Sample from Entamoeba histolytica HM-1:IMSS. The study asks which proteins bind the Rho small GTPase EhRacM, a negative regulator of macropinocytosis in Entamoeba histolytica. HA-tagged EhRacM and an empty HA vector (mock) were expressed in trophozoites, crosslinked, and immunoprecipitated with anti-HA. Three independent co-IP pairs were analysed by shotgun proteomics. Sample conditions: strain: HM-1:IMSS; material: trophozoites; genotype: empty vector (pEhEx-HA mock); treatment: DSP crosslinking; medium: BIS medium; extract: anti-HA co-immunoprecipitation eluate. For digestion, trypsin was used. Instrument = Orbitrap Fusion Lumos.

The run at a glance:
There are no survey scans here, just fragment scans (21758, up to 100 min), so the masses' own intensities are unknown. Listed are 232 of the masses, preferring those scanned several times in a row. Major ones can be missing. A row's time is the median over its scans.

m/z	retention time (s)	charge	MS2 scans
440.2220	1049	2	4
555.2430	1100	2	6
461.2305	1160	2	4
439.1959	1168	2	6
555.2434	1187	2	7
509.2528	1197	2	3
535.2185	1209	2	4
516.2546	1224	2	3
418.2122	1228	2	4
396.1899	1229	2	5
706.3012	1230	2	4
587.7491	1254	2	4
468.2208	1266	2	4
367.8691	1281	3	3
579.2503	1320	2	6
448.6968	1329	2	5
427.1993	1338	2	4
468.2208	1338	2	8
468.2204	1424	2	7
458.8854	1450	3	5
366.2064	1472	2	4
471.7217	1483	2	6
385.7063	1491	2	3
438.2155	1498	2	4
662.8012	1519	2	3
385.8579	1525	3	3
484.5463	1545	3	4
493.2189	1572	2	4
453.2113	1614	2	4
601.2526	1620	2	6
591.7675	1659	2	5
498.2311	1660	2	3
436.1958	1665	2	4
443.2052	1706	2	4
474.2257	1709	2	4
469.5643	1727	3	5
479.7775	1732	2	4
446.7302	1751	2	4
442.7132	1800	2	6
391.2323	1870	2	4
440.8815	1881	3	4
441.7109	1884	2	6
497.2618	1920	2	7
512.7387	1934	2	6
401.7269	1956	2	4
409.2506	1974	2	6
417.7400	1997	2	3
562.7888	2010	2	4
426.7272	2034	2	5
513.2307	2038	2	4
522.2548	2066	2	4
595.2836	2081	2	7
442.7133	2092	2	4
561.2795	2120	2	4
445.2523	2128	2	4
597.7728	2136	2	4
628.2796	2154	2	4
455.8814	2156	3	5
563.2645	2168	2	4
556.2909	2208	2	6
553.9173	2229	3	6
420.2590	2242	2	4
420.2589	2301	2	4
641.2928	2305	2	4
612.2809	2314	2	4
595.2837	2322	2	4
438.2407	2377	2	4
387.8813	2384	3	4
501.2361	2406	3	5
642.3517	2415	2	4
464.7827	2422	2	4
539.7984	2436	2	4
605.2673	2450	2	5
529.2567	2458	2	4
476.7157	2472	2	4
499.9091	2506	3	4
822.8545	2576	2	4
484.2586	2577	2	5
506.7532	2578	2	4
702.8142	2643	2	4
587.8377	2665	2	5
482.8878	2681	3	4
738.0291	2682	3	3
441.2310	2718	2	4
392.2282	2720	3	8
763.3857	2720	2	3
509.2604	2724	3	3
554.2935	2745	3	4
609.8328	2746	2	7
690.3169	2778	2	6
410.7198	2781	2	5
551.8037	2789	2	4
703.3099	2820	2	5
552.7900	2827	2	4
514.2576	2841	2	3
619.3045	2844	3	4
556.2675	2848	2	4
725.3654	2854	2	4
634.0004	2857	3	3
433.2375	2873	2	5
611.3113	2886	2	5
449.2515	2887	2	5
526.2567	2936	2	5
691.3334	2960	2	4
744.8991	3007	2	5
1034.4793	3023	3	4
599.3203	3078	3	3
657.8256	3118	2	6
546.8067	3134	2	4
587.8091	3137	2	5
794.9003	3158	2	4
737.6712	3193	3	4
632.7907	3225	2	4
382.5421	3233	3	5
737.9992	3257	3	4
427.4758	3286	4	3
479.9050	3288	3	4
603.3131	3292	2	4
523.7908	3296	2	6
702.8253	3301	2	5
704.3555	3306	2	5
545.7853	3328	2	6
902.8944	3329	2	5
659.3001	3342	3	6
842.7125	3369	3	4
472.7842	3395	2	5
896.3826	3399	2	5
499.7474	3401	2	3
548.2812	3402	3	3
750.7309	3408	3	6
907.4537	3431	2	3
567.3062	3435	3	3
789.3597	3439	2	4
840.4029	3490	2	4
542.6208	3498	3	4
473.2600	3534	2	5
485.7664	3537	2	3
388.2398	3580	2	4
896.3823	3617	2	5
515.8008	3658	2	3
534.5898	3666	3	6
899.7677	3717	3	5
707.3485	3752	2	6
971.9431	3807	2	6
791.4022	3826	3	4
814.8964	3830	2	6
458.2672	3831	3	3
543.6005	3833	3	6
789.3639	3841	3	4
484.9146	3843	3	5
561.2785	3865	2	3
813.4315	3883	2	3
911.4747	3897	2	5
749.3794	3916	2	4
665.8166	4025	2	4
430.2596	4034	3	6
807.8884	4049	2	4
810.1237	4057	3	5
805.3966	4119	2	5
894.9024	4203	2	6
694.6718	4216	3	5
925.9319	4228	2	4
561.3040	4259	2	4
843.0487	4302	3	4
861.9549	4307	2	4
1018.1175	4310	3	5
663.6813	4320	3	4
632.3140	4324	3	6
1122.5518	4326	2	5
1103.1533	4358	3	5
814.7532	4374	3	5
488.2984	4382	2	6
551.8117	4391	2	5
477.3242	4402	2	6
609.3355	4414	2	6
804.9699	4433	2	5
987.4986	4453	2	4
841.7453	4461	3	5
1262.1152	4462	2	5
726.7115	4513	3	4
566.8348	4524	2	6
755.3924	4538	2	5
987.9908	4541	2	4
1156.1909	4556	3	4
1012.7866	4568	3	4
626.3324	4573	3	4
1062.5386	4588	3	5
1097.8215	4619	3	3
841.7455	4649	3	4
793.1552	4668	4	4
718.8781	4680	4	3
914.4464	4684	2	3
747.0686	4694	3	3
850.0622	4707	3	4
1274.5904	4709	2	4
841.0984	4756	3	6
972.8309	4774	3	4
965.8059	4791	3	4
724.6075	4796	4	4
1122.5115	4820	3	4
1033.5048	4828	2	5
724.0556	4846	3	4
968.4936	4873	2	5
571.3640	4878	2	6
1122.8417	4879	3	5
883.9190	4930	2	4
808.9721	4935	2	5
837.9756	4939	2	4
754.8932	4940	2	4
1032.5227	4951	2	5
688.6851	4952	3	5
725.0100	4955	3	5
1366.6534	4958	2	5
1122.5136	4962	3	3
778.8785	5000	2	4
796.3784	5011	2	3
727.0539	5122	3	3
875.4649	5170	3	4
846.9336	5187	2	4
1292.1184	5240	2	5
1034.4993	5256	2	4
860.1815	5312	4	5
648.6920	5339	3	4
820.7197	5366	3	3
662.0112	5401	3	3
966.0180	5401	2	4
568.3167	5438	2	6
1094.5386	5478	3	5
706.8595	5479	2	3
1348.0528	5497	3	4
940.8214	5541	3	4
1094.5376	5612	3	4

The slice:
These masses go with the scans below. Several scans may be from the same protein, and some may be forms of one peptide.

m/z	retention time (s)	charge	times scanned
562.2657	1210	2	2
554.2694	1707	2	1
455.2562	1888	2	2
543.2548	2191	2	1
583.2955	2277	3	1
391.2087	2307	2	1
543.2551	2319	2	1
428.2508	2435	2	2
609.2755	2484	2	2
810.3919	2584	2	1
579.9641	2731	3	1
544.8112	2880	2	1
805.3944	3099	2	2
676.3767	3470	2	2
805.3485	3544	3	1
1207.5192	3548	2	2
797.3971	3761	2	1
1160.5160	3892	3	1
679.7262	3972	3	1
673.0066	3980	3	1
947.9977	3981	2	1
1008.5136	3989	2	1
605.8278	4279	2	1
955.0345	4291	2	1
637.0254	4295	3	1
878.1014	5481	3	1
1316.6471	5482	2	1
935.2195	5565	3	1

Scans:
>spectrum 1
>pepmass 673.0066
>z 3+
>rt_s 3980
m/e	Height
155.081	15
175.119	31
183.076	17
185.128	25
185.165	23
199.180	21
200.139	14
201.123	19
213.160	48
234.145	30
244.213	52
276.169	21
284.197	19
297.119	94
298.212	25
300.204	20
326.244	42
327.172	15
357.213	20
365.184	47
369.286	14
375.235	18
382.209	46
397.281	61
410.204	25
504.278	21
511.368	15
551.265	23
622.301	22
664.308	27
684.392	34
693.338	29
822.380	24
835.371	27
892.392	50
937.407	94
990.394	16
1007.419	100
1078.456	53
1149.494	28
Assigned peaks: 1007.419 -> y9+, 1078.456 -> y10+, 892.392 -> y8+, 684.392 -> b7+, 175.119 -> y1+, 1149.494 -> y11+, 835.371 -> y7+, 664.308 -> y5+, 822.380 -> y16-NH3++, 504.278 -> y4+, 276.169 -> y2+, 357.213 -> b4+, 375.235 -> y3+, 990.394 -> y9-NH3+
ID: IGSVIVDLAAAN[+0.9840]GGNC[+57.0215]EVTR
Confidence in the match: 99%
Other candidates: none
From: proton-translocating NAD(P)(+) transhydrogenase (EHI_014030, A0A8U0WPM4)

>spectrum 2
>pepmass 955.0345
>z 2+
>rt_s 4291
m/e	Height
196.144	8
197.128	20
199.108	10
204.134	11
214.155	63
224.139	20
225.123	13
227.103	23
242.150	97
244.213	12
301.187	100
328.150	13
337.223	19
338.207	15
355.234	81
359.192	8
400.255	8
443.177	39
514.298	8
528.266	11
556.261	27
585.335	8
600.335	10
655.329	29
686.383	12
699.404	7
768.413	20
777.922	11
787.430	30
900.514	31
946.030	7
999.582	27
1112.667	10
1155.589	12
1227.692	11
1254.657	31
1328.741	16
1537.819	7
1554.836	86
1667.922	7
Assigned peaks: 301.187 -> y3+, 242.150 -> b2+, 1554.836 -> y15+, 355.234 -> b3+, 214.155 -> a2+, 443.177 -> internal PETD, 900.514 -> y9+, 787.430 -> y8+, 655.329 -> internal PETDIV, 999.582 -> y10+, 556.261 -> internal PETDI, 227.103 -> internal PE, 197.128 -> internal VP, 224.139 -> b2-H2O+, 337.223 -> b3-H2O+, 1328.741 -> y13+, 338.207 -> b3-NH3+, 328.150 -> internal PET, 225.123 -> b2-NH3+, 686.383 -> y7+, 1227.692 -> y12+, 777.922 -> y15++, 204.134 -> y2+, 1112.667 -> y11+, 199.108 -> internal PE-CO, 585.335 -> y6+, 400.255 -> y4+, 514.298 -> y5+, 946.030 -> p-H2O++, 1667.922 -> y16+, 1537.819 -> y15-NH3+
ID: QLLPETDIVITTANVPGK
Confidence in the match: 99%
Other candidates: none
From: proton-translocating NAD(P)(+) transhydrogenase (EHI_014030, A0A8U0WPM4)

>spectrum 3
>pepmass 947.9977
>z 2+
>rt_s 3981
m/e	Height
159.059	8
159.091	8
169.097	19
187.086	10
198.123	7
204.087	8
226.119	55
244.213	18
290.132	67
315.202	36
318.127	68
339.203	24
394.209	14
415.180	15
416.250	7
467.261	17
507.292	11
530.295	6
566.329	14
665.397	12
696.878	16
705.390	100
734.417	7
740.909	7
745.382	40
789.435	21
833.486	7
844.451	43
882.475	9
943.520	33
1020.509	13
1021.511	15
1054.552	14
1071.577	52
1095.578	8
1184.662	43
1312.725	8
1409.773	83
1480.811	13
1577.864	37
Assigned peaks: 705.390 -> y13++, 1409.773 -> y13+, 318.127 -> b2+, 290.132 -> a2+, 226.119 -> internal PQ, 1071.577 -> y10+, 1184.662 -> y11+, 844.451 -> y8+, 745.382 -> y7+, 1577.864 -> y15+, 315.202 -> y3+, 943.520 -> y9+, 339.203 -> internal PQI, 789.435 -> y15++, 169.097 -> internal PA, 467.261 -> internal PQIQ, 696.878 -> y13-NH3++, 415.180 -> b3+, 1054.552 -> y10-NH3+, 394.209 -> internal PAPQ, 566.329 -> internal PQIQV, 1480.811 -> y14+, 665.397 -> internal PQIQVV, 507.292 -> internal PAPQI, 882.475 -> y16++, 159.091 -> imm W, 1312.725 -> y12+, 740.909 -> y14++, 198.123 -> internal PQ-CO, 416.250 -> y4+, 530.295 -> y5+
ID: MWPAPQIQVVSQNTPAK
Confidence in the match: 99%
Other candidates: none
From: proton-translocating NAD(P)(+) transhydrogenase (EHI_014030, A0A8U0WPM4)

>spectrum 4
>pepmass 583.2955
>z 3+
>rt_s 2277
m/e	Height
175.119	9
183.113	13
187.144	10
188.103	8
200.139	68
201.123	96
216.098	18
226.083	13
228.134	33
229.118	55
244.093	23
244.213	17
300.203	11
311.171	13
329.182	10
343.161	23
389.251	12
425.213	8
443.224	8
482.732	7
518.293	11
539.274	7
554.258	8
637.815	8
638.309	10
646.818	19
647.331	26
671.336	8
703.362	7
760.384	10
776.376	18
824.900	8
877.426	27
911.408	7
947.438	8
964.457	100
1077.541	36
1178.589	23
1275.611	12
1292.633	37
Assigned peaks: 964.457 -> y8+, 201.123 -> a2+, 200.139 -> internal NI-CO, 229.118 -> b2+, 1292.633 -> y11+, 1077.541 -> y9+, 228.134 -> internal NI, 877.426 -> y7+, 647.331 -> y5+, 244.093 -> internal EN, 1178.589 -> y10+, 343.161 -> b3+, 646.818 -> y11++, 216.098 -> internal NT, 776.376 -> y6+, 311.171 -> internal INT-H2O, 226.083 -> internal EN-H2O, 1275.611 -> y11-NH3+, 389.251 -> y3+, 518.293 -> y4+, 329.182 -> internal INT, 638.309 -> y11-NH3++, 760.384 -> y13++, 443.224 -> internal NINT, 824.900 -> y14++, 637.815 -> y11-H2O++, 671.336 -> b6+, 947.438 -> y8-NH3+, 188.103 -> internal NT-CO, 539.274 -> y9++, 703.362 -> y12++, 482.732 -> y8++
ID: VENINTLSTEEENKK
Confidence in the match: 99%
Other candidates: none
From: proton-translocating NAD(P)(+) transhydrogenase (EHI_014030, A0A8U0WPM4)

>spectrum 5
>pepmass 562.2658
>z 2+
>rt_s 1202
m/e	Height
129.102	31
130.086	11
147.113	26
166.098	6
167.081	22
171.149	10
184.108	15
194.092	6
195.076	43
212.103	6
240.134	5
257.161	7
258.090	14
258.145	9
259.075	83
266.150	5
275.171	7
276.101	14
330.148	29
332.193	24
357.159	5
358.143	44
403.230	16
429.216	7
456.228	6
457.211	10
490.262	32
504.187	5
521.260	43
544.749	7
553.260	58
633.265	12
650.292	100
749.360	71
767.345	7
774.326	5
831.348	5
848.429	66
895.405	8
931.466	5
Assigned peaks: 650.292 -> y6+, 259.075 -> b2-NH3+, 749.360 -> y7+, 848.429 -> y8+, 553.260 -> p-H2O++, 358.143 -> b3-NH3+, 490.262 -> y5+, 129.102 -> y1-H2O+, 147.113 -> y1+, 332.193 -> y3+, 403.230 -> y4+, 276.101 -> b2+, 258.090 -> b2-H2O+, 633.265 -> y6-NH3+, 130.086 -> y1-NH3+, 457.211 -> b4-NH3+, 258.145 -> y2-NH3+, 275.171 -> y2+, 257.161 -> y2-H2O+, 456.228 -> b4-H2O+, 212.103 -> b2-CH4SO+, 357.159 -> b3-H2O+, 774.326 -> b7-H2O+, 831.348 -> b8-H2O+, 931.466 -> y9-CH4SO+
ID: QM[+15.9949]VVC[+57.0215]SAGQK
Confidence in the match: 99%
Other candidates: none
From: proton-translocating NAD(P)(+) transhydrogenase (EHI_014030, A0A8U0WPM4)

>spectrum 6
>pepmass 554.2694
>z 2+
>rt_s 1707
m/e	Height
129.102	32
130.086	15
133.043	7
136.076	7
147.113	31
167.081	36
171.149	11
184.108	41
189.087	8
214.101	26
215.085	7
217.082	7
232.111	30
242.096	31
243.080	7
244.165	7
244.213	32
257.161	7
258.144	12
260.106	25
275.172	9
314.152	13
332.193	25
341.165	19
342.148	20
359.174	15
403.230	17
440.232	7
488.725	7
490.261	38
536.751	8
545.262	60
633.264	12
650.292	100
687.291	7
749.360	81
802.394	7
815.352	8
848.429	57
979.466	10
Relative to scan 5, this peptide measures about 15.99 Da lighter. Shared peaks include scan 5's y1+, y2+, y3+, y4+, y5+, y6+, y7+ and y8+. Moved by the same mass: scan 5's b2+ to 260.106.
Assigned peaks: 650.292 -> y6+, 749.360 -> y7+, 545.262 -> p-H2O++, 848.429 -> y8+, 490.261 -> y5+, 129.102 -> y1-H2O+, 242.096 -> b2-H2O+, 147.113 -> y1+, 232.111 -> a2+, 260.106 -> b2+, 332.193 -> y3+, 342.148 -> b3-NH3+, 341.165 -> b3-H2O+, 403.230 -> y4+, 130.086 -> y1-NH3+, 359.174 -> b3+, 633.264 -> y6-NH3+, 258.144 -> y2-NH3+, 979.466 -> y9+, 275.172 -> y2+, 815.352 -> b8-H2O+, 243.080 -> b2-NH3+, 687.291 -> b6-H2O+, 257.161 -> y2-H2O+, 133.043 -> imm C(cam), 440.232 -> b4-H2O+
ID: QMVVC[+57.0215]SAGQK
Confidence in the match: 99%
Other candidates: none
From: proton-translocating NAD(P)(+) transhydrogenase (EHI_014030, A0A8U0WPM4)

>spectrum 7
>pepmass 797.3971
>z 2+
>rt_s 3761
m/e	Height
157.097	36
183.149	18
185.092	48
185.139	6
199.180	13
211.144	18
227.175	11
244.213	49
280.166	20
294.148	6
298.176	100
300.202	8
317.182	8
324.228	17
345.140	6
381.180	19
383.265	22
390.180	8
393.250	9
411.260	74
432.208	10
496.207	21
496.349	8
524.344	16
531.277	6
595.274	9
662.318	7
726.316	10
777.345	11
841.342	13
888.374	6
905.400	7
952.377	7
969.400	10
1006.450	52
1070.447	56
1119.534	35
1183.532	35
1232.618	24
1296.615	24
Assigned peaks: 298.176 -> b3+, 411.260 -> b4+, 1070.447 -> y9+, 1006.450 -> y9-CH4SO+, 185.092 -> b2+, 157.097 -> a2+, 1183.532 -> y10+, 1119.534 -> y10-CH4SO+, 1296.615 -> y11+, 1232.618 -> y11-CH4SO+, 383.265 -> a4+, 496.207 -> y4+, 280.166 -> b3-H2O+, 381.180 -> y3+, 183.149 -> internal PI-CO, 211.144 -> internal PI, 324.228 -> internal PIL, 524.344 -> b5+, 841.342 -> y7+, 199.180 -> internal IL-CO, 777.345 -> y7-CH4SO+, 227.175 -> internal IL, 969.400 -> y8+, 432.208 -> y4-CH4SO+, 726.316 -> y6+, 595.274 -> y5+, 393.250 -> b4-H2O+, 496.349 -> a5+, 317.182 -> y3-CH4SO+, 905.400 -> y8-CH4SO+, 662.318 -> y6-CH4SO+, 952.377 -> y8-NH3+, 294.148 -> y2+, 531.277 -> y5-CH4SO+, 345.140 -> internal TQD
ID: SPILITQDMVDSM[+15.9949]K
Confidence in the match: 99%
Other candidates: none
From: proton-translocating NAD(P)(+) transhydrogenase (EHI_014030, A0A8U0WPM4)

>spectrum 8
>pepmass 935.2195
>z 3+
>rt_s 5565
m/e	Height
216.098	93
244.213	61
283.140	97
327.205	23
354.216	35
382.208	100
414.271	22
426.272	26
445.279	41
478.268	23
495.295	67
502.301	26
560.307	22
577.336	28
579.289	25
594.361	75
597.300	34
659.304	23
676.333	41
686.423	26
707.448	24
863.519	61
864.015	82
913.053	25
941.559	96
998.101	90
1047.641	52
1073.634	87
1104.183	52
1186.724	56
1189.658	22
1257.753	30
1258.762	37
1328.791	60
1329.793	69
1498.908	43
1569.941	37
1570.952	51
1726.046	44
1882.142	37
Assigned peaks: 382.208 -> internal PANV, 283.140 -> internal PAN, 941.559 -> y21++, 216.098 -> b2+, 998.101 -> y22++, 1073.634 -> y11+, 864.015 -> y19++ iso1, 594.361 -> internal PANVLV, 1329.793 -> y14+ iso1, 495.295 -> internal PANVL, 863.519 -> y19++, 1328.791 -> y14+, 1186.724 -> y12+, 1047.641 -> y23++, 1104.183 -> y24++, 1570.952 -> y17+ iso1, 1726.046 -> y19+, 1498.908 -> y16+, 445.279 -> y4+, 1569.941 -> y17+, 1258.762 -> y13+ iso1, 1882.142 -> y21+, 597.300 -> b6+, 1257.753 -> y13+, 502.301 -> y5+, 686.423 -> y7+, 426.272 -> internal NVLV, 913.053 -> y20++, 579.289 -> b6-H2O+, 327.205 -> internal NVL
ID: SQPANVLVIGVGVAGLAAISTAKALGAQVK
Confidence in the match: 99%
Other candidates: none
From: proton-translocating NAD(P)(+) transhydrogenase (EHI_014030, A0A8U0WPM4)

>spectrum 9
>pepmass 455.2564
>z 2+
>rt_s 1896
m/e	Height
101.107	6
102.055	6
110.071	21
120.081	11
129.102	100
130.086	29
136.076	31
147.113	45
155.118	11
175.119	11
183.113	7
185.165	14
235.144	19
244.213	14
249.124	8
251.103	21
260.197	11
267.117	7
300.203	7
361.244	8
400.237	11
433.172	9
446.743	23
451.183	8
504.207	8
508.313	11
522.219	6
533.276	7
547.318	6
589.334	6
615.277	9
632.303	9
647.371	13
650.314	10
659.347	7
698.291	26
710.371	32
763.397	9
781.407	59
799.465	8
Assigned peaks: 129.102 -> y1-H2O+, 781.407 -> y7+, 147.113 -> y1+, 710.371 -> y6+, 130.086 -> y1-NH3+, 446.743 -> p-NH3++, 508.313 -> y4+, 120.081 -> imm F, 260.197 -> y2+, 650.314 -> b6+, 763.397 -> b7+, 632.303 -> b6-H2O+, 361.244 -> y3+, 451.183 -> internal SDFT, 249.124 -> internal FT, 183.113 -> b2-NH3+, 101.107 -> a1+
ID: KASDFTIK
Confidence in the match: 99%
Other candidates: none
From: proton-translocating NAD(P)(+) transhydrogenase (EHI_014030, A0A8U0WPM4)

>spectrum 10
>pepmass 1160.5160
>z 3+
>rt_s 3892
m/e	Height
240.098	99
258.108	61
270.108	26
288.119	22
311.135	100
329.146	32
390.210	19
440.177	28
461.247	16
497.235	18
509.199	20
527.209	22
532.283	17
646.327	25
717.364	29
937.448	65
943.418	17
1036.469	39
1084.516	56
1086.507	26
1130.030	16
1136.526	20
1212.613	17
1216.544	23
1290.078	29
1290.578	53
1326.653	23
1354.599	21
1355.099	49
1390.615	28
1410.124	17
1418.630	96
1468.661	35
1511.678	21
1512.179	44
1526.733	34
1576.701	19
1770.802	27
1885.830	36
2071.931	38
Assigned peaks: 311.135 -> b3-H2O+, 240.098 -> b2-H2O+, 1418.630 -> y26++, 937.448 -> y9+, 258.108 -> b2+, 1084.516 -> y10+, 1290.578 -> y23++ iso1, 1355.099 -> y24++ iso1, 1512.179 -> y28++ iso1, 1036.469 -> y19++, 2071.931 -> y19+, 1885.830 -> y17+, 1526.733 -> y14+, 329.146 -> b3+, 1290.078 -> y23++, 717.364 -> y7+, 440.177 -> b4-H2O+, 1770.802 -> y16+, 270.108 -> internal AES-H2O, 646.327 -> y6+, 1326.653 -> y12+, 1216.544 -> y22++, 527.209 -> b5-H2O+, 288.119 -> internal AES, 1354.599 -> y24++, 1511.678 -> y28++, 1136.526 -> y21++, 1576.701 -> b15-H2O+, 390.210 -> y3+, 532.283 -> y5+, 1410.124 -> y26-NH3++, 1212.613 -> y11+, 943.418 -> y17++, 461.247 -> y4+
ID: EQAESVGAEFC[+57.0215]TVSVDEDAENKFGYANAASQR
Confidence in the match: 99%
Other candidates: none
From: proton-translocating NAD(P)(+) transhydrogenase (EHI_014030, A0A8U0WPM4)

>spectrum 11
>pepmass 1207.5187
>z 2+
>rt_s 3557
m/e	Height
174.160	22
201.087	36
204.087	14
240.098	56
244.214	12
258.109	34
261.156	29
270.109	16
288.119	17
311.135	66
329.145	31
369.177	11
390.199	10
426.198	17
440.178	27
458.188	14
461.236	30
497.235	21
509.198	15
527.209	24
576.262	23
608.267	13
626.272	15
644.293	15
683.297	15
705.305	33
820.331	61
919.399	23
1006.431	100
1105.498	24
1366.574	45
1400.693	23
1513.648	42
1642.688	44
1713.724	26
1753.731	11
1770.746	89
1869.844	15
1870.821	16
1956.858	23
Against scan 10, the neutral mass is about 1065.50 Da lighter. The peaks in common include that scan's b2+ and b3+. Shifted by that mass: scan 10's y12+ to 261.156 (y2+ here), y14+ to 461.236 (y4+ here), y16+ to 705.305 (y6+ here), y17+ to 820.331 (y7+ here), y19+ to 1006.431 (y9+ here).
Assigned peaks: 1006.431 -> y9+, 1770.746 -> y16+, 311.135 -> b3-H2O+, 820.331 -> y7+, 240.098 -> b2-H2O+, 1366.574 -> y12+, 1642.688 -> y14+, 1513.648 -> y13+, 201.087 -> internal AE, 258.109 -> b2+, 705.305 -> y6+, 329.145 -> b3+, 461.236 -> y4+, 261.156 -> y2+, 440.178 -> b4-H2O+, 1713.724 -> y15+, 1105.498 -> y10+, 527.209 -> b5-H2O+, 576.262 -> y5+, 919.399 -> y8+, 1956.858 -> y18+, 288.119 -> internal AES, 270.109 -> internal AES-H2O, 644.293 -> b6+, 626.272 -> b6-H2O+, 683.297 -> b7-H2O+, 458.188 -> b4+, 1753.731 -> y16-NH3+, 390.199 -> y3+
ID: EQAESVGAEFC[+57.0215]TVSVDEDAENK
Confidence in the match: 99%
Other candidates: none
From: proton-translocating NAD(P)(+) transhydrogenase (EHI_014030, A0A8U0WPM4)

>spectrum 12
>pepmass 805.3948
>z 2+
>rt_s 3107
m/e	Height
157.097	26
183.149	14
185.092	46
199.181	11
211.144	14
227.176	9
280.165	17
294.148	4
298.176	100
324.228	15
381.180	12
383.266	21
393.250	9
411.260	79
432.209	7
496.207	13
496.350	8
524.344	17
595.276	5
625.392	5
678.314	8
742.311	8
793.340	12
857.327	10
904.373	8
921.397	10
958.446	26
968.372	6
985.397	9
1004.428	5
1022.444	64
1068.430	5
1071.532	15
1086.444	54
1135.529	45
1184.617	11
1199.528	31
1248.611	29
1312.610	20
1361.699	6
Relative to scan 7, this peptide measures about 16.00 Da heavier. Shared peaks include that scan's b2+, b3+, b4+, b5+, y2+, y3+, y4+ and y5+. Moved by the same mass: scan 7's y6+ to 742.311, y8+ to 985.397, y9+ to 1086.444, y10+ to 1199.528, y11+ to 1312.610.
Assigned peaks: 298.176 -> b3+, 411.260 -> b4+, 1022.444 -> y9-CH4SO+, 1086.444 -> y9+, 185.092 -> b2+, 1135.529 -> y10-CH4SO+, 1199.528 -> y10+, 1248.611 -> y11-CH4SO+, 157.097 -> a2+, 383.266 -> a4+, 1312.610 -> y11+, 524.344 -> b5+, 280.165 -> b3-H2O+, 324.228 -> internal PIL, 183.149 -> internal PI-CO, 211.144 -> internal PI, 496.207 -> y4+, 381.180 -> y3+, 793.340 -> y7-CH4SO+, 199.181 -> internal IL-CO, 921.397 -> y8-CH4SO+, 227.176 -> internal IL, 393.250 -> b4-H2O+, 985.397 -> y8+, 742.311 -> y6+, 496.350 -> a5+, 678.314 -> y6-CH4SO+, 432.209 -> y4-CH4SO+, 968.372 -> y8-NH3+, 1361.699 -> y12-CH4SO+, 595.276 -> y5+, 625.392 -> b6+, 1068.430 -> y9-H2O+, 294.148 -> y2+
ID: SPILITQDM[+15.9949]VDSM[+15.9949]K
Confidence in the match: 99%
Other candidates: none
From: proton-translocating NAD(P)(+) transhydrogenase (EHI_014030, A0A8U0WPM4)

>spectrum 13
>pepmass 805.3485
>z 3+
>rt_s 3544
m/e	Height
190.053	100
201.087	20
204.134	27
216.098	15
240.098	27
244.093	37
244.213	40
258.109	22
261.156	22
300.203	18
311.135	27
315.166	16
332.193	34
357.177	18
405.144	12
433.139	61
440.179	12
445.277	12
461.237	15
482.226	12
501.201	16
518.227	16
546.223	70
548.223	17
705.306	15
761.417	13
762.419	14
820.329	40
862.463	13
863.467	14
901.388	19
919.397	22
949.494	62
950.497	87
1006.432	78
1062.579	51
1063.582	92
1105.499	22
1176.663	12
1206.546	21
The same neutral mass as scan 11, in a different charge state and at about the same time. Recurring here: that scan's b2+, y2+, y4+, y6+, y7+, y8+, y9+ and y10+.
Assigned peaks: 1006.432 -> y9+, 820.329 -> y7+, 311.135 -> b3-H2O+, 240.098 -> b2-H2O+, 258.109 -> b2+, 261.156 -> y2+, 919.397 -> y8+, 1105.499 -> y10+, 1206.546 -> y11+, 901.388 -> b9+, 357.177 -> internal VGAE, 315.166 -> internal SVGA, 461.237 -> y4+, 705.306 -> y6+, 440.179 -> b4-H2O+
ID: EQAESVGAEFC[+57.0215]TVSVDEDAENK
Confidence in the match: 90%
Other candidates: none
From: proton-translocating NAD(P)(+) transhydrogenase (EHI_014030, A0A8U0WPM4)

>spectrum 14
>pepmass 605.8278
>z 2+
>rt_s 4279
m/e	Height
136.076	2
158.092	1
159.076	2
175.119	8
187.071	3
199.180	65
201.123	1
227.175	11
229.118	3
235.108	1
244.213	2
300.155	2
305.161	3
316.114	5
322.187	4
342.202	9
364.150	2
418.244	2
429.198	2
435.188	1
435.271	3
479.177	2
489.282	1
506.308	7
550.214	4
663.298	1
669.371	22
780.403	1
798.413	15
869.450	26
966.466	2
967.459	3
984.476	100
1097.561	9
Assigned peaks: 984.476 -> y8+, 199.180 -> a2+, 869.450 -> y7+, 669.371 -> y5+, 798.413 -> y6+, 227.175 -> b2+, 1097.561 -> y9+, 342.202 -> b3+, 175.119 -> y1+, 506.308 -> y4+, 316.114 -> internal DAE, 322.187 -> y2+, 435.271 -> y3+, 229.118 -> internal ID, 305.161 -> y2-NH3+, 187.071 -> internal DA, 967.459 -> y8-NH3+, 966.466 -> y8-H2O+, 300.155 -> internal IDA, 418.244 -> y3-NH3+, 159.076 -> internal DA-CO, 364.150 -> internal AEY, 429.198 -> internal IDAE, 136.076 -> imm Y, 479.177 -> internal DAEY, 201.123 -> internal ID-CO, 780.403 -> y6-H2O+, 158.092 -> y1-NH3+, 435.188 -> internal AEYA, 235.108 -> internal YA, 489.282 -> y4-NH3+
ID: LIDAEYALFR
Confidence in the match: 99%
Other candidates: none
From: proton-translocating NAD(P)(+) transhydrogenase (EHI_014030, A0A8U0WPM4)

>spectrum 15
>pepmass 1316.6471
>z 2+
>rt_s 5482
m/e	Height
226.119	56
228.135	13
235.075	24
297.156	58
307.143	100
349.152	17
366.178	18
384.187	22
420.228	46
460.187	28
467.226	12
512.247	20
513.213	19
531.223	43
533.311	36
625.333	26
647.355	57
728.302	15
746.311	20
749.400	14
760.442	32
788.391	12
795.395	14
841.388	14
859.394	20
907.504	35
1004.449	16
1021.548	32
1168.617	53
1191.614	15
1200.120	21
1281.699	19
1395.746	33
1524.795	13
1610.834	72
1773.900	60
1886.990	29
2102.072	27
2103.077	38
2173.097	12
Assigned peaks: 307.143 -> y2+, 1610.834 -> y13+, 1773.900 -> y14+, 297.156 -> internal PQA, 647.355 -> y5+, 226.119 -> internal PQ, 1168.617 -> y9+, 420.228 -> y3+, 531.223 -> b5+, 2103.077 -> y17+ iso1, 533.311 -> y4+, 907.504 -> y7+, 1395.746 -> y11+, 1021.548 -> y8+, 760.442 -> y6+, 1886.990 -> y15+, 460.187 -> b4+, 2102.072 -> y17+, 625.333 -> internal PQASQL, 235.075 -> b2+, 384.187 -> internal SPQA, 512.247 -> internal PQASQ, 746.311 -> b7+, 859.394 -> b8+, 513.213 -> b5-H2O+, 1281.699 -> y10+, 1004.449 -> b9-H2O+, 728.302 -> b7-H2O+, 795.395 -> b8-CH4SO+, 841.388 -> b8-H2O+, 228.135 -> internal NI, 2173.097 -> y18+, 467.226 -> b5-CH4SO+
ID: M[+15.9949]SPQASQLYSQNIFNFLNLIC[+57.0215]K
Confidence in the match: 99%
Other candidates: none
From: proton-translocating NAD(P)(+) transhydrogenase (EHI_014030, A0A8U0WPM4)

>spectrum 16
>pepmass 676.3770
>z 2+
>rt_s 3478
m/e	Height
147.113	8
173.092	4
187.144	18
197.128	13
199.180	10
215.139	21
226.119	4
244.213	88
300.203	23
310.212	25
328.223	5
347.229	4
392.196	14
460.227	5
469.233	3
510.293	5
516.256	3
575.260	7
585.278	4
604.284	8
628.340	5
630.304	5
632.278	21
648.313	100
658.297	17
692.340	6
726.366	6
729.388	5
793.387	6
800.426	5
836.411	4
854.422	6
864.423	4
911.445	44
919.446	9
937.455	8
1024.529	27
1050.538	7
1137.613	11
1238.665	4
Assigned peaks: 911.445 -> y8+, 1024.529 -> y9+, 310.212 -> b3-H2O+, 215.139 -> b2+, 187.144 -> a2+, 197.128 -> b2-H2O+, 1137.613 -> y10+, 147.113 -> y1+, 726.366 -> y6+, 854.422 -> y7+, 510.293 -> y4+, 328.223 -> b3+, 1238.665 -> y11+, 836.411 -> y7-H2O+, 347.229 -> y3+
ID: ITIIGQTDYTVK
Confidence in the match: 99%
Other candidates: none
From: proton-translocating NAD(P)(+) transhydrogenase (EHI_014030, A0A8U0WPM4)
Looks chimeric with: LM[+15.9949]NHPGVATILATGGNAM[+15.9949]VK, 3+, precursor 676.35. Ions: 692.340 -> y7+, 793.387 -> y8+, 864.423 -> y9+, 937.455 -> b9+, 1050.538 -> b10+

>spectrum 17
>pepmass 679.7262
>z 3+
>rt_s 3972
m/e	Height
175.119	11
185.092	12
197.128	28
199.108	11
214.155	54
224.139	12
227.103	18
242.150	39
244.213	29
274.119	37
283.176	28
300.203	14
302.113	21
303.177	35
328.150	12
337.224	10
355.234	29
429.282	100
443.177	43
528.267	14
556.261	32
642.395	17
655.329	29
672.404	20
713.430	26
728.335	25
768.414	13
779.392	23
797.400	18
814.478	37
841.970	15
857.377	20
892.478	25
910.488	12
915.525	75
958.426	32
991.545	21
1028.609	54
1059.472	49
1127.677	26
Relative to scan 2, the neutral mass is about 128.10 Da heavier. Recurring here: that scan's b2+ and b3+. Shifted by that mass: that scan's y3+ to 429.282 (y4+ here), y5+ to 642.395 (y6+ here), y6+ to 713.430 (y7+ here), y7+ to 814.478 (y8+ here), y8+ to 915.525 (y9+ here).
Assigned peaks: 429.282 -> y4+, 915.525 -> y9+, 214.155 -> a2+, 1028.609 -> y10+, 443.177 -> internal PETD, 242.150 -> b2+, 814.478 -> y8+, 556.261 -> internal PETDI, 655.329 -> internal PETDIV, 355.234 -> b3+, 197.128 -> internal VP, 283.176 -> internal PGK, 713.430 -> y7+, 1127.677 -> y11+, 892.478 -> b8-H2O+, 779.392 -> b7-H2O+, 991.545 -> b9-H2O+, 227.103 -> internal PE, 797.400 -> b7+, 642.395 -> y6+, 841.970 -> y16++, 910.488 -> b8+, 224.139 -> b2-H2O+, 328.150 -> internal PET, 199.108 -> internal PE-CO, 337.224 -> b3-H2O+
ID: QLLPETDIVITTANVPGKK
Confidence in the match: 99%
Other candidates: none
From: proton-translocating NAD(P)(+) transhydrogenase (EHI_014030, A0A8U0WPM4)

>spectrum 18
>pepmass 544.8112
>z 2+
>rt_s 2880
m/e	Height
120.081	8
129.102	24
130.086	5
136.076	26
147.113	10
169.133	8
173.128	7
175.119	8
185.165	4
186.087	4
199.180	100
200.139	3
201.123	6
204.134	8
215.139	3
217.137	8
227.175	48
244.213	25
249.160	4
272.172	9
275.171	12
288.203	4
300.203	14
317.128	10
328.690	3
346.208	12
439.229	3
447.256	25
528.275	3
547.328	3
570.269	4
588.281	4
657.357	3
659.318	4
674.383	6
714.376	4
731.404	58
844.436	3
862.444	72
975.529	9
Assigned peaks: 199.180 -> a2+, 862.444 -> y9+, 731.404 -> y8+, 227.175 -> b2+, 447.256 -> y5+, 129.102 -> y1-H2O+, 346.208 -> y4+, 275.171 -> y3+, 147.113 -> y1+, 317.128 -> internal MGQ, 975.529 -> y10+, 204.134 -> y2+, 173.128 -> internal VT-CO, 674.383 -> y7+, 201.123 -> internal VT, 130.086 -> y1-NH3+, 186.087 -> internal GQ, 714.376 -> y8-NH3+, 657.357 -> y7-NH3+, 844.436 -> y9-H2O+, 328.690 -> y7-H2O++
ID: LLMGQVTAAGK
Confidence in the match: 99%
Other candidates: none
From: proton-translocating NAD(P)(+) transhydrogenase (EHI_014030, A0A8U0WPM4)

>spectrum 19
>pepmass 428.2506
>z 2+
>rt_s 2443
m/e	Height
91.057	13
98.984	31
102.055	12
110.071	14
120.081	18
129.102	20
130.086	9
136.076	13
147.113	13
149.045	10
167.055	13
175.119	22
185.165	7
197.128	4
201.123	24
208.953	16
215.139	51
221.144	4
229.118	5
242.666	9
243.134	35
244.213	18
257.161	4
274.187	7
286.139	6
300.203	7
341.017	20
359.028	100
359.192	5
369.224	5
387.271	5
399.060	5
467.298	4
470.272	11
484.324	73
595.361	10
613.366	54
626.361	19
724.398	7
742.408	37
Assigned peaks: 484.324 -> y4+, 613.366 -> y5+, 215.139 -> a2+, 742.408 -> y6+, 243.134 -> b2+, 175.119 -> y1+, 102.055 -> imm E, 595.361 -> y5-H2O+, 242.666 -> y4++, 724.398 -> y6-H2O+, 274.187 -> y2+, 387.271 -> y3+, 467.298 -> y4-NH3+, 257.161 -> y2-NH3+
ID: LEEPIVR
Confidence in the match: 99%
Other candidates: none
From: proton-translocating NAD(P)(+) transhydrogenase (EHI_014030, A0A8U0WPM4)

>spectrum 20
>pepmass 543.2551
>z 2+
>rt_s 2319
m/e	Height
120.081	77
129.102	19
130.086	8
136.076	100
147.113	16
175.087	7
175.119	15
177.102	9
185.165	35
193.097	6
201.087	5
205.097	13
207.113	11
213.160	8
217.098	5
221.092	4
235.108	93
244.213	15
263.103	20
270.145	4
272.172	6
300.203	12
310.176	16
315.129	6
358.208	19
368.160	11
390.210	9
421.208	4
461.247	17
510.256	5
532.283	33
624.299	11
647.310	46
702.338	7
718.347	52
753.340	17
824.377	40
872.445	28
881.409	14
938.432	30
Against scan 10, the neutral mass is about 2394.03 Da lighter. Recurring here: that scan's y3+, y4+ and y5+.
Assigned peaks: 136.076 -> imm Y, 235.108 -> internal YA, 120.081 -> imm F, 718.347 -> y7+, 647.310 -> y6+, 532.283 -> y5+, 938.432 -> y9+, 461.247 -> y4+, 175.119 -> y1+, 881.409 -> y8+, 205.097 -> b2+, 368.160 -> b3+, 207.113 -> internal YA-CO, 390.210 -> y3+, 177.102 -> a2+, 193.097 -> internal GY-CO, 221.092 -> internal GY
ID: FGYAN[+0.9840]AASQR
Confidence in the match: 99%
Other candidates: none
From: proton-translocating NAD(P)(+) transhydrogenase (EHI_014030, A0A8U0WPM4)

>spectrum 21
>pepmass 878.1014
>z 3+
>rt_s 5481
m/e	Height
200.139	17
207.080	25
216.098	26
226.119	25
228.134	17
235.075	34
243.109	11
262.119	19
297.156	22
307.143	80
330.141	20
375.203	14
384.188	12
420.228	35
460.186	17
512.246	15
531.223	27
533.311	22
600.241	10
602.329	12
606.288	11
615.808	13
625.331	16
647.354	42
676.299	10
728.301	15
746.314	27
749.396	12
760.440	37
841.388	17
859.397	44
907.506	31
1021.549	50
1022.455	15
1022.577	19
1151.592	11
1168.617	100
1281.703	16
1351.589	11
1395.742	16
The same neutral mass as scan 15, at another charge and at about the same time. Shared peaks include scan 15's y4+, y5+, y6+, y7+, y8+, y9+, y10+ and y11+.
Assigned peaks: 1168.617 -> y9+, 307.143 -> y2+, 1021.549 -> y8+, 859.397 -> b8+, 647.354 -> y5+, 760.440 -> y6+, 420.228 -> y3+, 235.075 -> b2+, 907.506 -> y7+, 531.223 -> b5+, 746.314 -> b7+, 216.098 -> internal SQ, 207.080 -> a2+, 226.119 -> internal PQ, 297.156 -> internal PQA, 533.311 -> y4+, 330.141 -> internal SQN, 262.119 -> internal FN, 460.186 -> b4+, 200.139 -> internal NI-CO, 228.134 -> internal NI, 841.388 -> b8-H2O+, 1281.703 -> y10+, 1395.742 -> y11+, 625.331 -> internal PQASQL, 728.301 -> b7-H2O+, 512.246 -> internal PQASQ, 1022.455 -> b9+, 375.203 -> internal NIF, 384.188 -> internal SPQA, 1151.592 -> y9-NH3+, 243.109 -> internal QN, 1351.589 -> b12+, 600.241 -> b6-H2O+
ID: M[+15.9949]SPQASQLYSQNIFNFLNLIC[+57.0215]K
Confidence in the match: 99%
Other candidates: none
From: proton-translocating NAD(P)(+) transhydrogenase (EHI_014030, A0A8U0WPM4)

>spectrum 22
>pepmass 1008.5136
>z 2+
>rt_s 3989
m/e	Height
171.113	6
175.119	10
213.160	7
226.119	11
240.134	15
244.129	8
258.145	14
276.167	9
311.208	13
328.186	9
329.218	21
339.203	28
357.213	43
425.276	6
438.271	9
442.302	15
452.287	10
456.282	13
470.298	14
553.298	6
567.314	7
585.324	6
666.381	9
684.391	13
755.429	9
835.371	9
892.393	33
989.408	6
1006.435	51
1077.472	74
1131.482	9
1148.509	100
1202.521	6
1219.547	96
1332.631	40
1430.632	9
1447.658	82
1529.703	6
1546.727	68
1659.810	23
Against scan 1, the neutral mass is about 0.99 Da lighter. Recurring here: that scan's b4+, b7+, y1+, y2+, y7+ and y8+. Shifted by that mass: scan 1's y9+ to 1006.435, y10+ to 1077.472, y11+ to 1148.509.
Assigned peaks: 1148.509 -> y11+, 1219.547 -> y12+, 1447.658 -> y14+, 1077.472 -> y10+, 1546.727 -> y15+, 1006.435 -> y9+, 357.213 -> b4+, 1332.631 -> y13+, 892.393 -> y8+, 339.203 -> b4-H2O+, 1659.810 -> y16+, 329.218 -> a4+, 442.302 -> a5+, 240.134 -> b3-H2O+, 470.298 -> b5+, 258.145 -> b3+, 684.391 -> b7+, 226.119 -> internal GSV-H2O, 452.287 -> b5-H2O+, 175.119 -> y1+, 666.381 -> b7-H2O+, 1131.482 -> y11-NH3+, 835.371 -> y7+, 276.167 -> y2+, 328.186 -> internal IVD, 1430.632 -> y14-NH3+, 244.129 -> internal GSV, 213.160 -> internal VI, 1202.521 -> y12-NH3+, 1529.703 -> y15-NH3+, 989.408 -> y9-NH3+, 171.113 -> b2+
ID: IGSVIVDLAAANGGNC[+57.0215]EVTR
Confidence in the match: 99%
Other candidates: none
From: proton-translocating NAD(P)(+) transhydrogenase (EHI_014030, A0A8U0WPM4)

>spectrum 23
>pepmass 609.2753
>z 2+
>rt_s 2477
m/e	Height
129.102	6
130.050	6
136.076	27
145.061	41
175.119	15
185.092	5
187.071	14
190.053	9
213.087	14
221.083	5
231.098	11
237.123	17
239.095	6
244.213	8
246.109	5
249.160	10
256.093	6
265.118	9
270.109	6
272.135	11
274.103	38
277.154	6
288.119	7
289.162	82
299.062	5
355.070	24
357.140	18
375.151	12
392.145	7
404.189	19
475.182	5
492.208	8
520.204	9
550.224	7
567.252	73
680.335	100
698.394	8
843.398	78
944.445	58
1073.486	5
Assigned peaks: 680.335 -> y5+, 289.162 -> y2+, 843.398 -> y6+, 567.252 -> y4+, 944.445 -> y7+, 145.061 -> b2+, 274.103 -> b3+, 136.076 -> imm Y, 404.189 -> y3+, 357.140 -> b4-H2O+, 237.123 -> internal TY-CO, 175.119 -> y1+, 213.087 -> internal ET-H2O, 187.071 -> internal GE, 375.151 -> b4+, 231.098 -> internal ET, 272.135 -> y2-NH3+, 249.160 -> internal YL-CO, 265.118 -> internal TY, 520.204 -> b5-H2O+, 288.119 -> internal GET, 550.224 -> y4-NH3+, 270.109 -> internal GET-H2O, 277.154 -> internal YL, 256.093 -> b3-H2O+, 1073.486 -> y8+, 246.109 -> a3+
ID: SGETYLYDNR
Confidence in the match: 99%
Other candidates: none
From: proton-translocating NAD(P)(+) transhydrogenase (EHI_014030, A0A8U0WPM4)

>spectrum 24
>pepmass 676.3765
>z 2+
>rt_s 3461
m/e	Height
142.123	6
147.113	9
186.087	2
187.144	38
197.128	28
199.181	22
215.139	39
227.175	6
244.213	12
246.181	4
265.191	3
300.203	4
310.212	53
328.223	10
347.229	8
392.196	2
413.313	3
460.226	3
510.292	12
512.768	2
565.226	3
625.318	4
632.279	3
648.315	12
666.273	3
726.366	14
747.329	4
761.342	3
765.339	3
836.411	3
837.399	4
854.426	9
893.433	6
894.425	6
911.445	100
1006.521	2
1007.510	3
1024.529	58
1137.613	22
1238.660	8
Same precursor as scan 16 and at about the same time. Shared peaks include scan 16's y3+, y4+, y6+, y7+, y8+, y9+, y10+ and y11+.
Assigned peaks: 911.445 -> y8+, 1024.529 -> y9+, 310.212 -> b3-H2O+, 215.139 -> b2+, 187.144 -> a2+, 197.128 -> b2-H2O+, 199.181 -> internal II-CO, 1137.613 -> y10+, 726.366 -> y6+, 510.292 -> y4+, 328.223 -> b3+, 854.426 -> y7+, 147.113 -> y1+, 1238.660 -> y11+, 347.229 -> y3+, 227.175 -> internal II, 894.425 -> y8-NH3+, 893.433 -> y8-H2O+, 246.181 -> y2+, 625.318 -> y5+, 837.399 -> y7-NH3+, 1007.510 -> y9-NH3+, 836.411 -> y7-H2O+, 186.087 -> internal GQ, 1006.521 -> y9-H2O+, 512.768 -> y9++
ID: ITIIGQTDYTVK
Confidence in the match: 99%
Other candidates: none
From: proton-translocating NAD(P)(+) transhydrogenase (EHI_014030, A0A8U0WPM4)

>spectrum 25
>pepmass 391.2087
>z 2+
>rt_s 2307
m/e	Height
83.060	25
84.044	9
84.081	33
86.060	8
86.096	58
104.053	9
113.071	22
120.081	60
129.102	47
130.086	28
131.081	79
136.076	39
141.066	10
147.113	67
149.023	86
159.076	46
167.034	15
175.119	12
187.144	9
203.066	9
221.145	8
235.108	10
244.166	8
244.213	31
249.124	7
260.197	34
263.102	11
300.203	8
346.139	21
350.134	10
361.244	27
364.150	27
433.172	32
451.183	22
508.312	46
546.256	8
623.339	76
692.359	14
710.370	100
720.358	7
Relative to scan 9, this peptide measures about 128.10 Da lighter. The peaks in common include that scan's y1+, y2+, y3+, y4+ and y6+.
Assigned peaks: 710.370 -> y6+, 131.081 -> a2+, 623.339 -> y5+, 147.113 -> y1+, 120.081 -> imm F, 86.096 -> imm L/I, 129.102 -> y1-H2O+, 508.312 -> y4+, 159.076 -> b2+, 260.197 -> y2+, 84.081 -> imm K-NH3, 130.086 -> y1-NH3+, 361.244 -> y3+, 364.150 -> internal DFT, 451.183 -> internal SDFT, 346.139 -> internal DFT-H2O, 692.359 -> y6-H2O+, 263.102 -> internal DF, 235.108 -> internal DF-CO, 141.066 -> b2-H2O+, 350.134 -> internal SDF, 203.066 -> internal SD, 249.124 -> internal FT
ID: ASDFTIK
Confidence in the match: 99%
Other candidates: none
From: proton-translocating NAD(P)(+) transhydrogenase (EHI_014030, A0A8U0WPM4)

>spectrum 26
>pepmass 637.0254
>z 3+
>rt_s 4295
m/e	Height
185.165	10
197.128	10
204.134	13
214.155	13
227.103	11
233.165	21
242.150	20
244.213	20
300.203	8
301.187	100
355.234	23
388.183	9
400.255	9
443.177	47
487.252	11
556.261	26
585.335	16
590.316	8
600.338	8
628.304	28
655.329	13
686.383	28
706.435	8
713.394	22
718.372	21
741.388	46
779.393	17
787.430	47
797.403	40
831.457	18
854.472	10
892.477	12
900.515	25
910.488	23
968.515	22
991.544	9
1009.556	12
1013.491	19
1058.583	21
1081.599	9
The same neutral mass as scan 2, at another charge and at about the same time. Recurring here: scan 2's b3+, y2+, y3+, y4+, y6+, y7+, y8+ and y9+.
Assigned peaks: 301.187 -> y3+, 787.430 -> y8+, 443.177 -> internal PETD, 797.403 -> b7+, 686.383 -> y7+, 556.261 -> internal PETDI, 900.515 -> y9+, 910.488 -> b8+, 355.234 -> b3+, 242.150 -> b2+, 779.393 -> b7-H2O+, 585.335 -> y6+, 655.329 -> internal PETDIV, 214.155 -> a2+, 204.134 -> y2+, 892.477 -> b8-H2O+, 1009.556 -> b9+, 227.103 -> internal PE, 197.128 -> internal VP, 991.544 -> b9-H2O+, 388.183 -> internal TTAN, 400.255 -> y4+
ID: QLLPETDIVITTANVPGK
Confidence in the match: 99%
Other candidates: none
From: proton-translocating NAD(P)(+) transhydrogenase (EHI_014030, A0A8U0WPM4)
Looks chimeric with: IRDENIINLIQNETVK, 3+, precursor 638.02. Ions: 590.316 -> y5+, 628.304 -> b5+, 718.372 -> y6+, 741.388 -> b6+, 831.457 -> y7+, 854.472 -> b7+, 968.515 -> b8+, 1058.583 -> y9+, 1081.599 -> b9+

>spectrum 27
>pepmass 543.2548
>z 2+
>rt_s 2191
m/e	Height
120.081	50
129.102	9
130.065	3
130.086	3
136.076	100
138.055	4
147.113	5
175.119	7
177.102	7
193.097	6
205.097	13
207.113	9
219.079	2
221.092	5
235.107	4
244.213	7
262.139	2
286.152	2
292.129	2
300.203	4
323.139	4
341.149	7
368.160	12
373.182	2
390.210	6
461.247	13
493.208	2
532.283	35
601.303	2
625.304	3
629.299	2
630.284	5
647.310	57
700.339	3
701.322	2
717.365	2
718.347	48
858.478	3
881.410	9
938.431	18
Same precursor as scan 20, but 2 min earlier. The peaks in common include that scan's y1+, y3+, y4+, y5+, y6+, y7+, y8+ and y9+.
Assigned peaks: 136.076 -> imm Y, 647.310 -> y6+, 120.081 -> imm F, 718.347 -> y7+, 532.283 -> y5+, 938.431 -> y9+, 205.097 -> b2+, 461.247 -> y4+, 368.160 -> b3+, 207.113 -> internal YA-CO, 881.410 -> y8+, 175.119 -> y1+, 177.102 -> a2+, 390.210 -> y3+, 193.097 -> internal GY-CO, 221.092 -> internal GY, 630.284 -> y6-NH3+, 235.107 -> internal YA, 700.339 -> y7-H2O+, 292.129 -> internal GYA, 629.299 -> y6-H2O+, 286.152 -> y2-NH3+, 701.322 -> y7-NH3+, 373.182 -> y3-NH3+
ID: FGYAN[+0.9840]AASQR
Confidence in the match: 99%
Other candidates: none
From: proton-translocating NAD(P)(+) transhydrogenase (EHI_014030, A0A8U0WPM4)

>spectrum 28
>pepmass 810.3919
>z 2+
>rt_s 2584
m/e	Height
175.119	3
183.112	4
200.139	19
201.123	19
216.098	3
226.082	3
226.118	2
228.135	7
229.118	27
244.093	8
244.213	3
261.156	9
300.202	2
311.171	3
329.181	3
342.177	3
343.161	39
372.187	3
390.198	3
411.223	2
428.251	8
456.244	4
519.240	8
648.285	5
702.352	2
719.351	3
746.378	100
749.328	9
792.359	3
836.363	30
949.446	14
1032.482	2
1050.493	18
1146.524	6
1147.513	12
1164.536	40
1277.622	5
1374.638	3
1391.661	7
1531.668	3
Compared with scan 4, this peptide measures about 128.10 Da lighter. Recurring here: that scan's b2+ and b3+. Shifted by that mass: that scan's y3+ to 261.156 (y2+ here), y4+ to 390.198 (y3+ here), y5+ to 519.240 (y4+ here), y6+ to 648.285 (y5+ here), y7+ to 749.328 (y6+ here).
Assigned peaks: 1164.536 -> y10+, 343.161 -> b3+, 836.363 -> y7+, 229.118 -> b2+, 200.139 -> internal NI-CO, 201.123 -> a2+, 1050.493 -> y9+, 949.446 -> y8+, 1147.513 -> y10-NH3+, 749.328 -> y6+, 261.156 -> y2+, 519.240 -> y4+, 428.251 -> a4+, 244.093 -> internal EN, 228.135 -> internal NI, 1391.661 -> y12+, 1146.524 -> y10-H2O+, 1277.622 -> y11+, 648.285 -> y5+, 456.244 -> b4+, 329.181 -> internal INT, 216.098 -> internal NT, 226.082 -> internal EN-H2O, 372.187 -> y3-H2O+, 390.198 -> y3+, 311.171 -> internal INT-H2O, 342.177 -> internal NIN, 1374.638 -> y12-NH3+, 1032.482 -> y9-H2O+
ID: VENINTLSTEEENK
Confidence in the match: 99%
Other candidates: none
From: proton-translocating NAD(P)(+) transhydrogenase (EHI_014030, A0A8U0WPM4)

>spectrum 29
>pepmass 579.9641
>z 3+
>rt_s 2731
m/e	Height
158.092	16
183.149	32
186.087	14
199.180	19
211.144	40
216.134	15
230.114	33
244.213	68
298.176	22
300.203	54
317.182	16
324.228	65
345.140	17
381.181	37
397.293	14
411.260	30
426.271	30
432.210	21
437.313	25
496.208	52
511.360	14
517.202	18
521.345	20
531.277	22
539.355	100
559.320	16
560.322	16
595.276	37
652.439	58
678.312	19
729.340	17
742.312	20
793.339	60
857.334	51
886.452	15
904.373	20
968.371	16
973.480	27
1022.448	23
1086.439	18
Relative to scan 12, the neutral mass is about 128.10 Da heavier. Shared peaks include scan 12's y3+, y4+, y5+, y6+ and y9+. Moved by the same mass: that scan's b3+ to 426.271 (b4+ here), b4+ to 539.355 (b5+ here), b5+ to 652.439 (b6+ here).
Assigned peaks: 539.355 -> b5+, 324.228 -> internal PIL, 793.339 -> y7-CH4SO+, 652.439 -> b6+, 496.208 -> y4+, 857.334 -> y7+, 595.276 -> y5+, 381.181 -> y3+, 411.260 -> internal SPIL, 426.271 -> b4+, 437.313 -> internal PILI, 1022.448 -> y9-CH4SO+, 531.277 -> y5-CH4SO+, 298.176 -> internal SPI, 432.210 -> y4-CH4SO+, 742.312 -> y6+, 521.345 -> b5-H2O+, 678.312 -> y6-CH4SO+, 1086.439 -> y9+, 345.140 -> internal TQD, 317.182 -> y3-CH4SO+, 968.371 -> y8-NH3+, 216.134 -> b2+, 511.360 -> a5+
ID: KSPILITQDM[+15.9949]VDSM[+15.9949]K
Confidence in the match: 99%
Other candidates: none
From: proton-translocating NAD(P)(+) transhydrogenase (EHI_014030, A0A8U0WPM4)

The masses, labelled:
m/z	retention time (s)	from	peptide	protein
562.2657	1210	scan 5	QM[+15.9949]VVC[+57.0215]SAGQK	proton-translocating NAD(P)(+) transhydrogenase (A0A8U0WPM4)
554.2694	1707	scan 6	QMVVC[+57.0215]SAGQK	proton-translocating NAD(P)(+) transhydrogenase (A0A8U0WPM4)
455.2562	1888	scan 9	KASDFTIK	proton-translocating NAD(P)(+) transhydrogenase (A0A8U0WPM4)
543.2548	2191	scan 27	FGYAN[+0.9840]AASQR	proton-translocating NAD(P)(+) transhydrogenase (A0A8U0WPM4)
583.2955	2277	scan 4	VENINTLSTEEENKK	proton-translocating NAD(P)(+) transhydrogenase (A0A8U0WPM4)
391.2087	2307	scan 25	ASDFTIK	proton-translocating NAD(P)(+) transhydrogenase (A0A8U0WPM4)
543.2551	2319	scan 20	FGYAN[+0.9840]AASQR	proton-translocating NAD(P)(+) transhydrogenase (A0A8U0WPM4)
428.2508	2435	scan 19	LEEPIVR	proton-translocating NAD(P)(+) transhydrogenase (A0A8U0WPM4)
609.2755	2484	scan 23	SGETYLYDNR	proton-translocating NAD(P)(+) transhydrogenase (A0A8U0WPM4)
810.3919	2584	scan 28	VENINTLSTEEENK	proton-translocating NAD(P)(+) transhydrogenase (A0A8U0WPM4)
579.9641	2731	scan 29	KSPILITQDM[+15.9949]VDSM[+15.9949]K	proton-translocating NAD(P)(+) transhydrogenase (A0A8U0WPM4)
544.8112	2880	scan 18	LLMGQVTAAGK	proton-translocating NAD(P)(+) transhydrogenase (A0A8U0WPM4)
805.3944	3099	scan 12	SPILITQDM[+15.9949]VDSM[+15.9949]K	proton-translocating NAD(P)(+) transhydrogenase (A0A8U0WPM4)
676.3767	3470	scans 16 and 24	ITIIGQTDYTVK	proton-translocating NAD(P)(+) transhydrogenase (A0A8U0WPM4)
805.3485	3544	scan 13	EQAESVGAEFC[+57.0215]TVSVDEDAENK	proton-translocating NAD(P)(+) transhydrogenase (A0A8U0WPM4)
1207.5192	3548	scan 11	EQAESVGAEFC[+57.0215]TVSVDEDAENK	proton-translocating NAD(P)(+) transhydrogenase (A0A8U0WPM4)
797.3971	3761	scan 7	SPILITQDMVDSM[+15.9949]K	proton-translocating NAD(P)(+) transhydrogenase (A0A8U0WPM4)
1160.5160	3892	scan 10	EQAESVGAEFC[+57.0215]TVSVDEDAENKFGYANAASQR	proton-translocating NAD(P)(+) transhydrogenase (A0A8U0WPM4)
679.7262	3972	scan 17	QLLPETDIVITTANVPGKK	proton-translocating NAD(P)(+) transhydrogenase (A0A8U0WPM4)
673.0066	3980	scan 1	IGSVIVDLAAAN[+0.9840]GGNC[+57.0215]EVTR	proton-translocating NAD(P)(+) transhydrogenase (A0A8U0WPM4)
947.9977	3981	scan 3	MWPAPQIQVVSQNTPAK	proton-translocating NAD(P)(+) transhydrogenase (A0A8U0WPM4)
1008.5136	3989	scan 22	IGSVIVDLAAANGGNC[+57.0215]EVTR	proton-translocating NAD(P)(+) transhydrogenase (A0A8U0WPM4)
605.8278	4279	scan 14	LIDAEYALFR	proton-translocating NAD(P)(+) transhydrogenase (A0A8U0WPM4)
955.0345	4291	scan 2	QLLPETDIVITTANVPGK	proton-translocating NAD(P)(+) transhydrogenase (A0A8U0WPM4)
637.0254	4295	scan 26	QLLPETDIVITTANVPGK	proton-translocating NAD(P)(+) transhydrogenase (A0A8U0WPM4)
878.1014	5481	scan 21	M[+15.9949]SPQASQLYSQNIFNFLNLIC[+57.0215]K	proton-translocating NAD(P)(+) transhydrogenase (A0A8U0WPM4)
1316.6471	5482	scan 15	M[+15.9949]SPQASQLYSQNIFNFLNLIC[+57.0215]K	proton-translocating NAD(P)(+) transhydrogenase (A0A8U0WPM4)
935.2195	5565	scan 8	SQPANVLVIGVGVAGLAAISTAKALGAQVK	proton-translocating NAD(P)(+) transhydrogenase (A0A8U0WPM4)

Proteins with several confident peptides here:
- Scans 1, 2, 3, 4, 5, 6, 7, 8, 9, 10, 11, 12, 13, 14, 15, 16, 17, 18, 19, 20, 21, 22, 23, 24, 25, 26, 27, 28 and 29: 21 peptides of proton-translocating NAD(P)(+) transhydrogenase (EHI_014030, A0A8U0WPM4). These scans cover residues 717-757, 767-947 and 949-963 of its 1083 residues.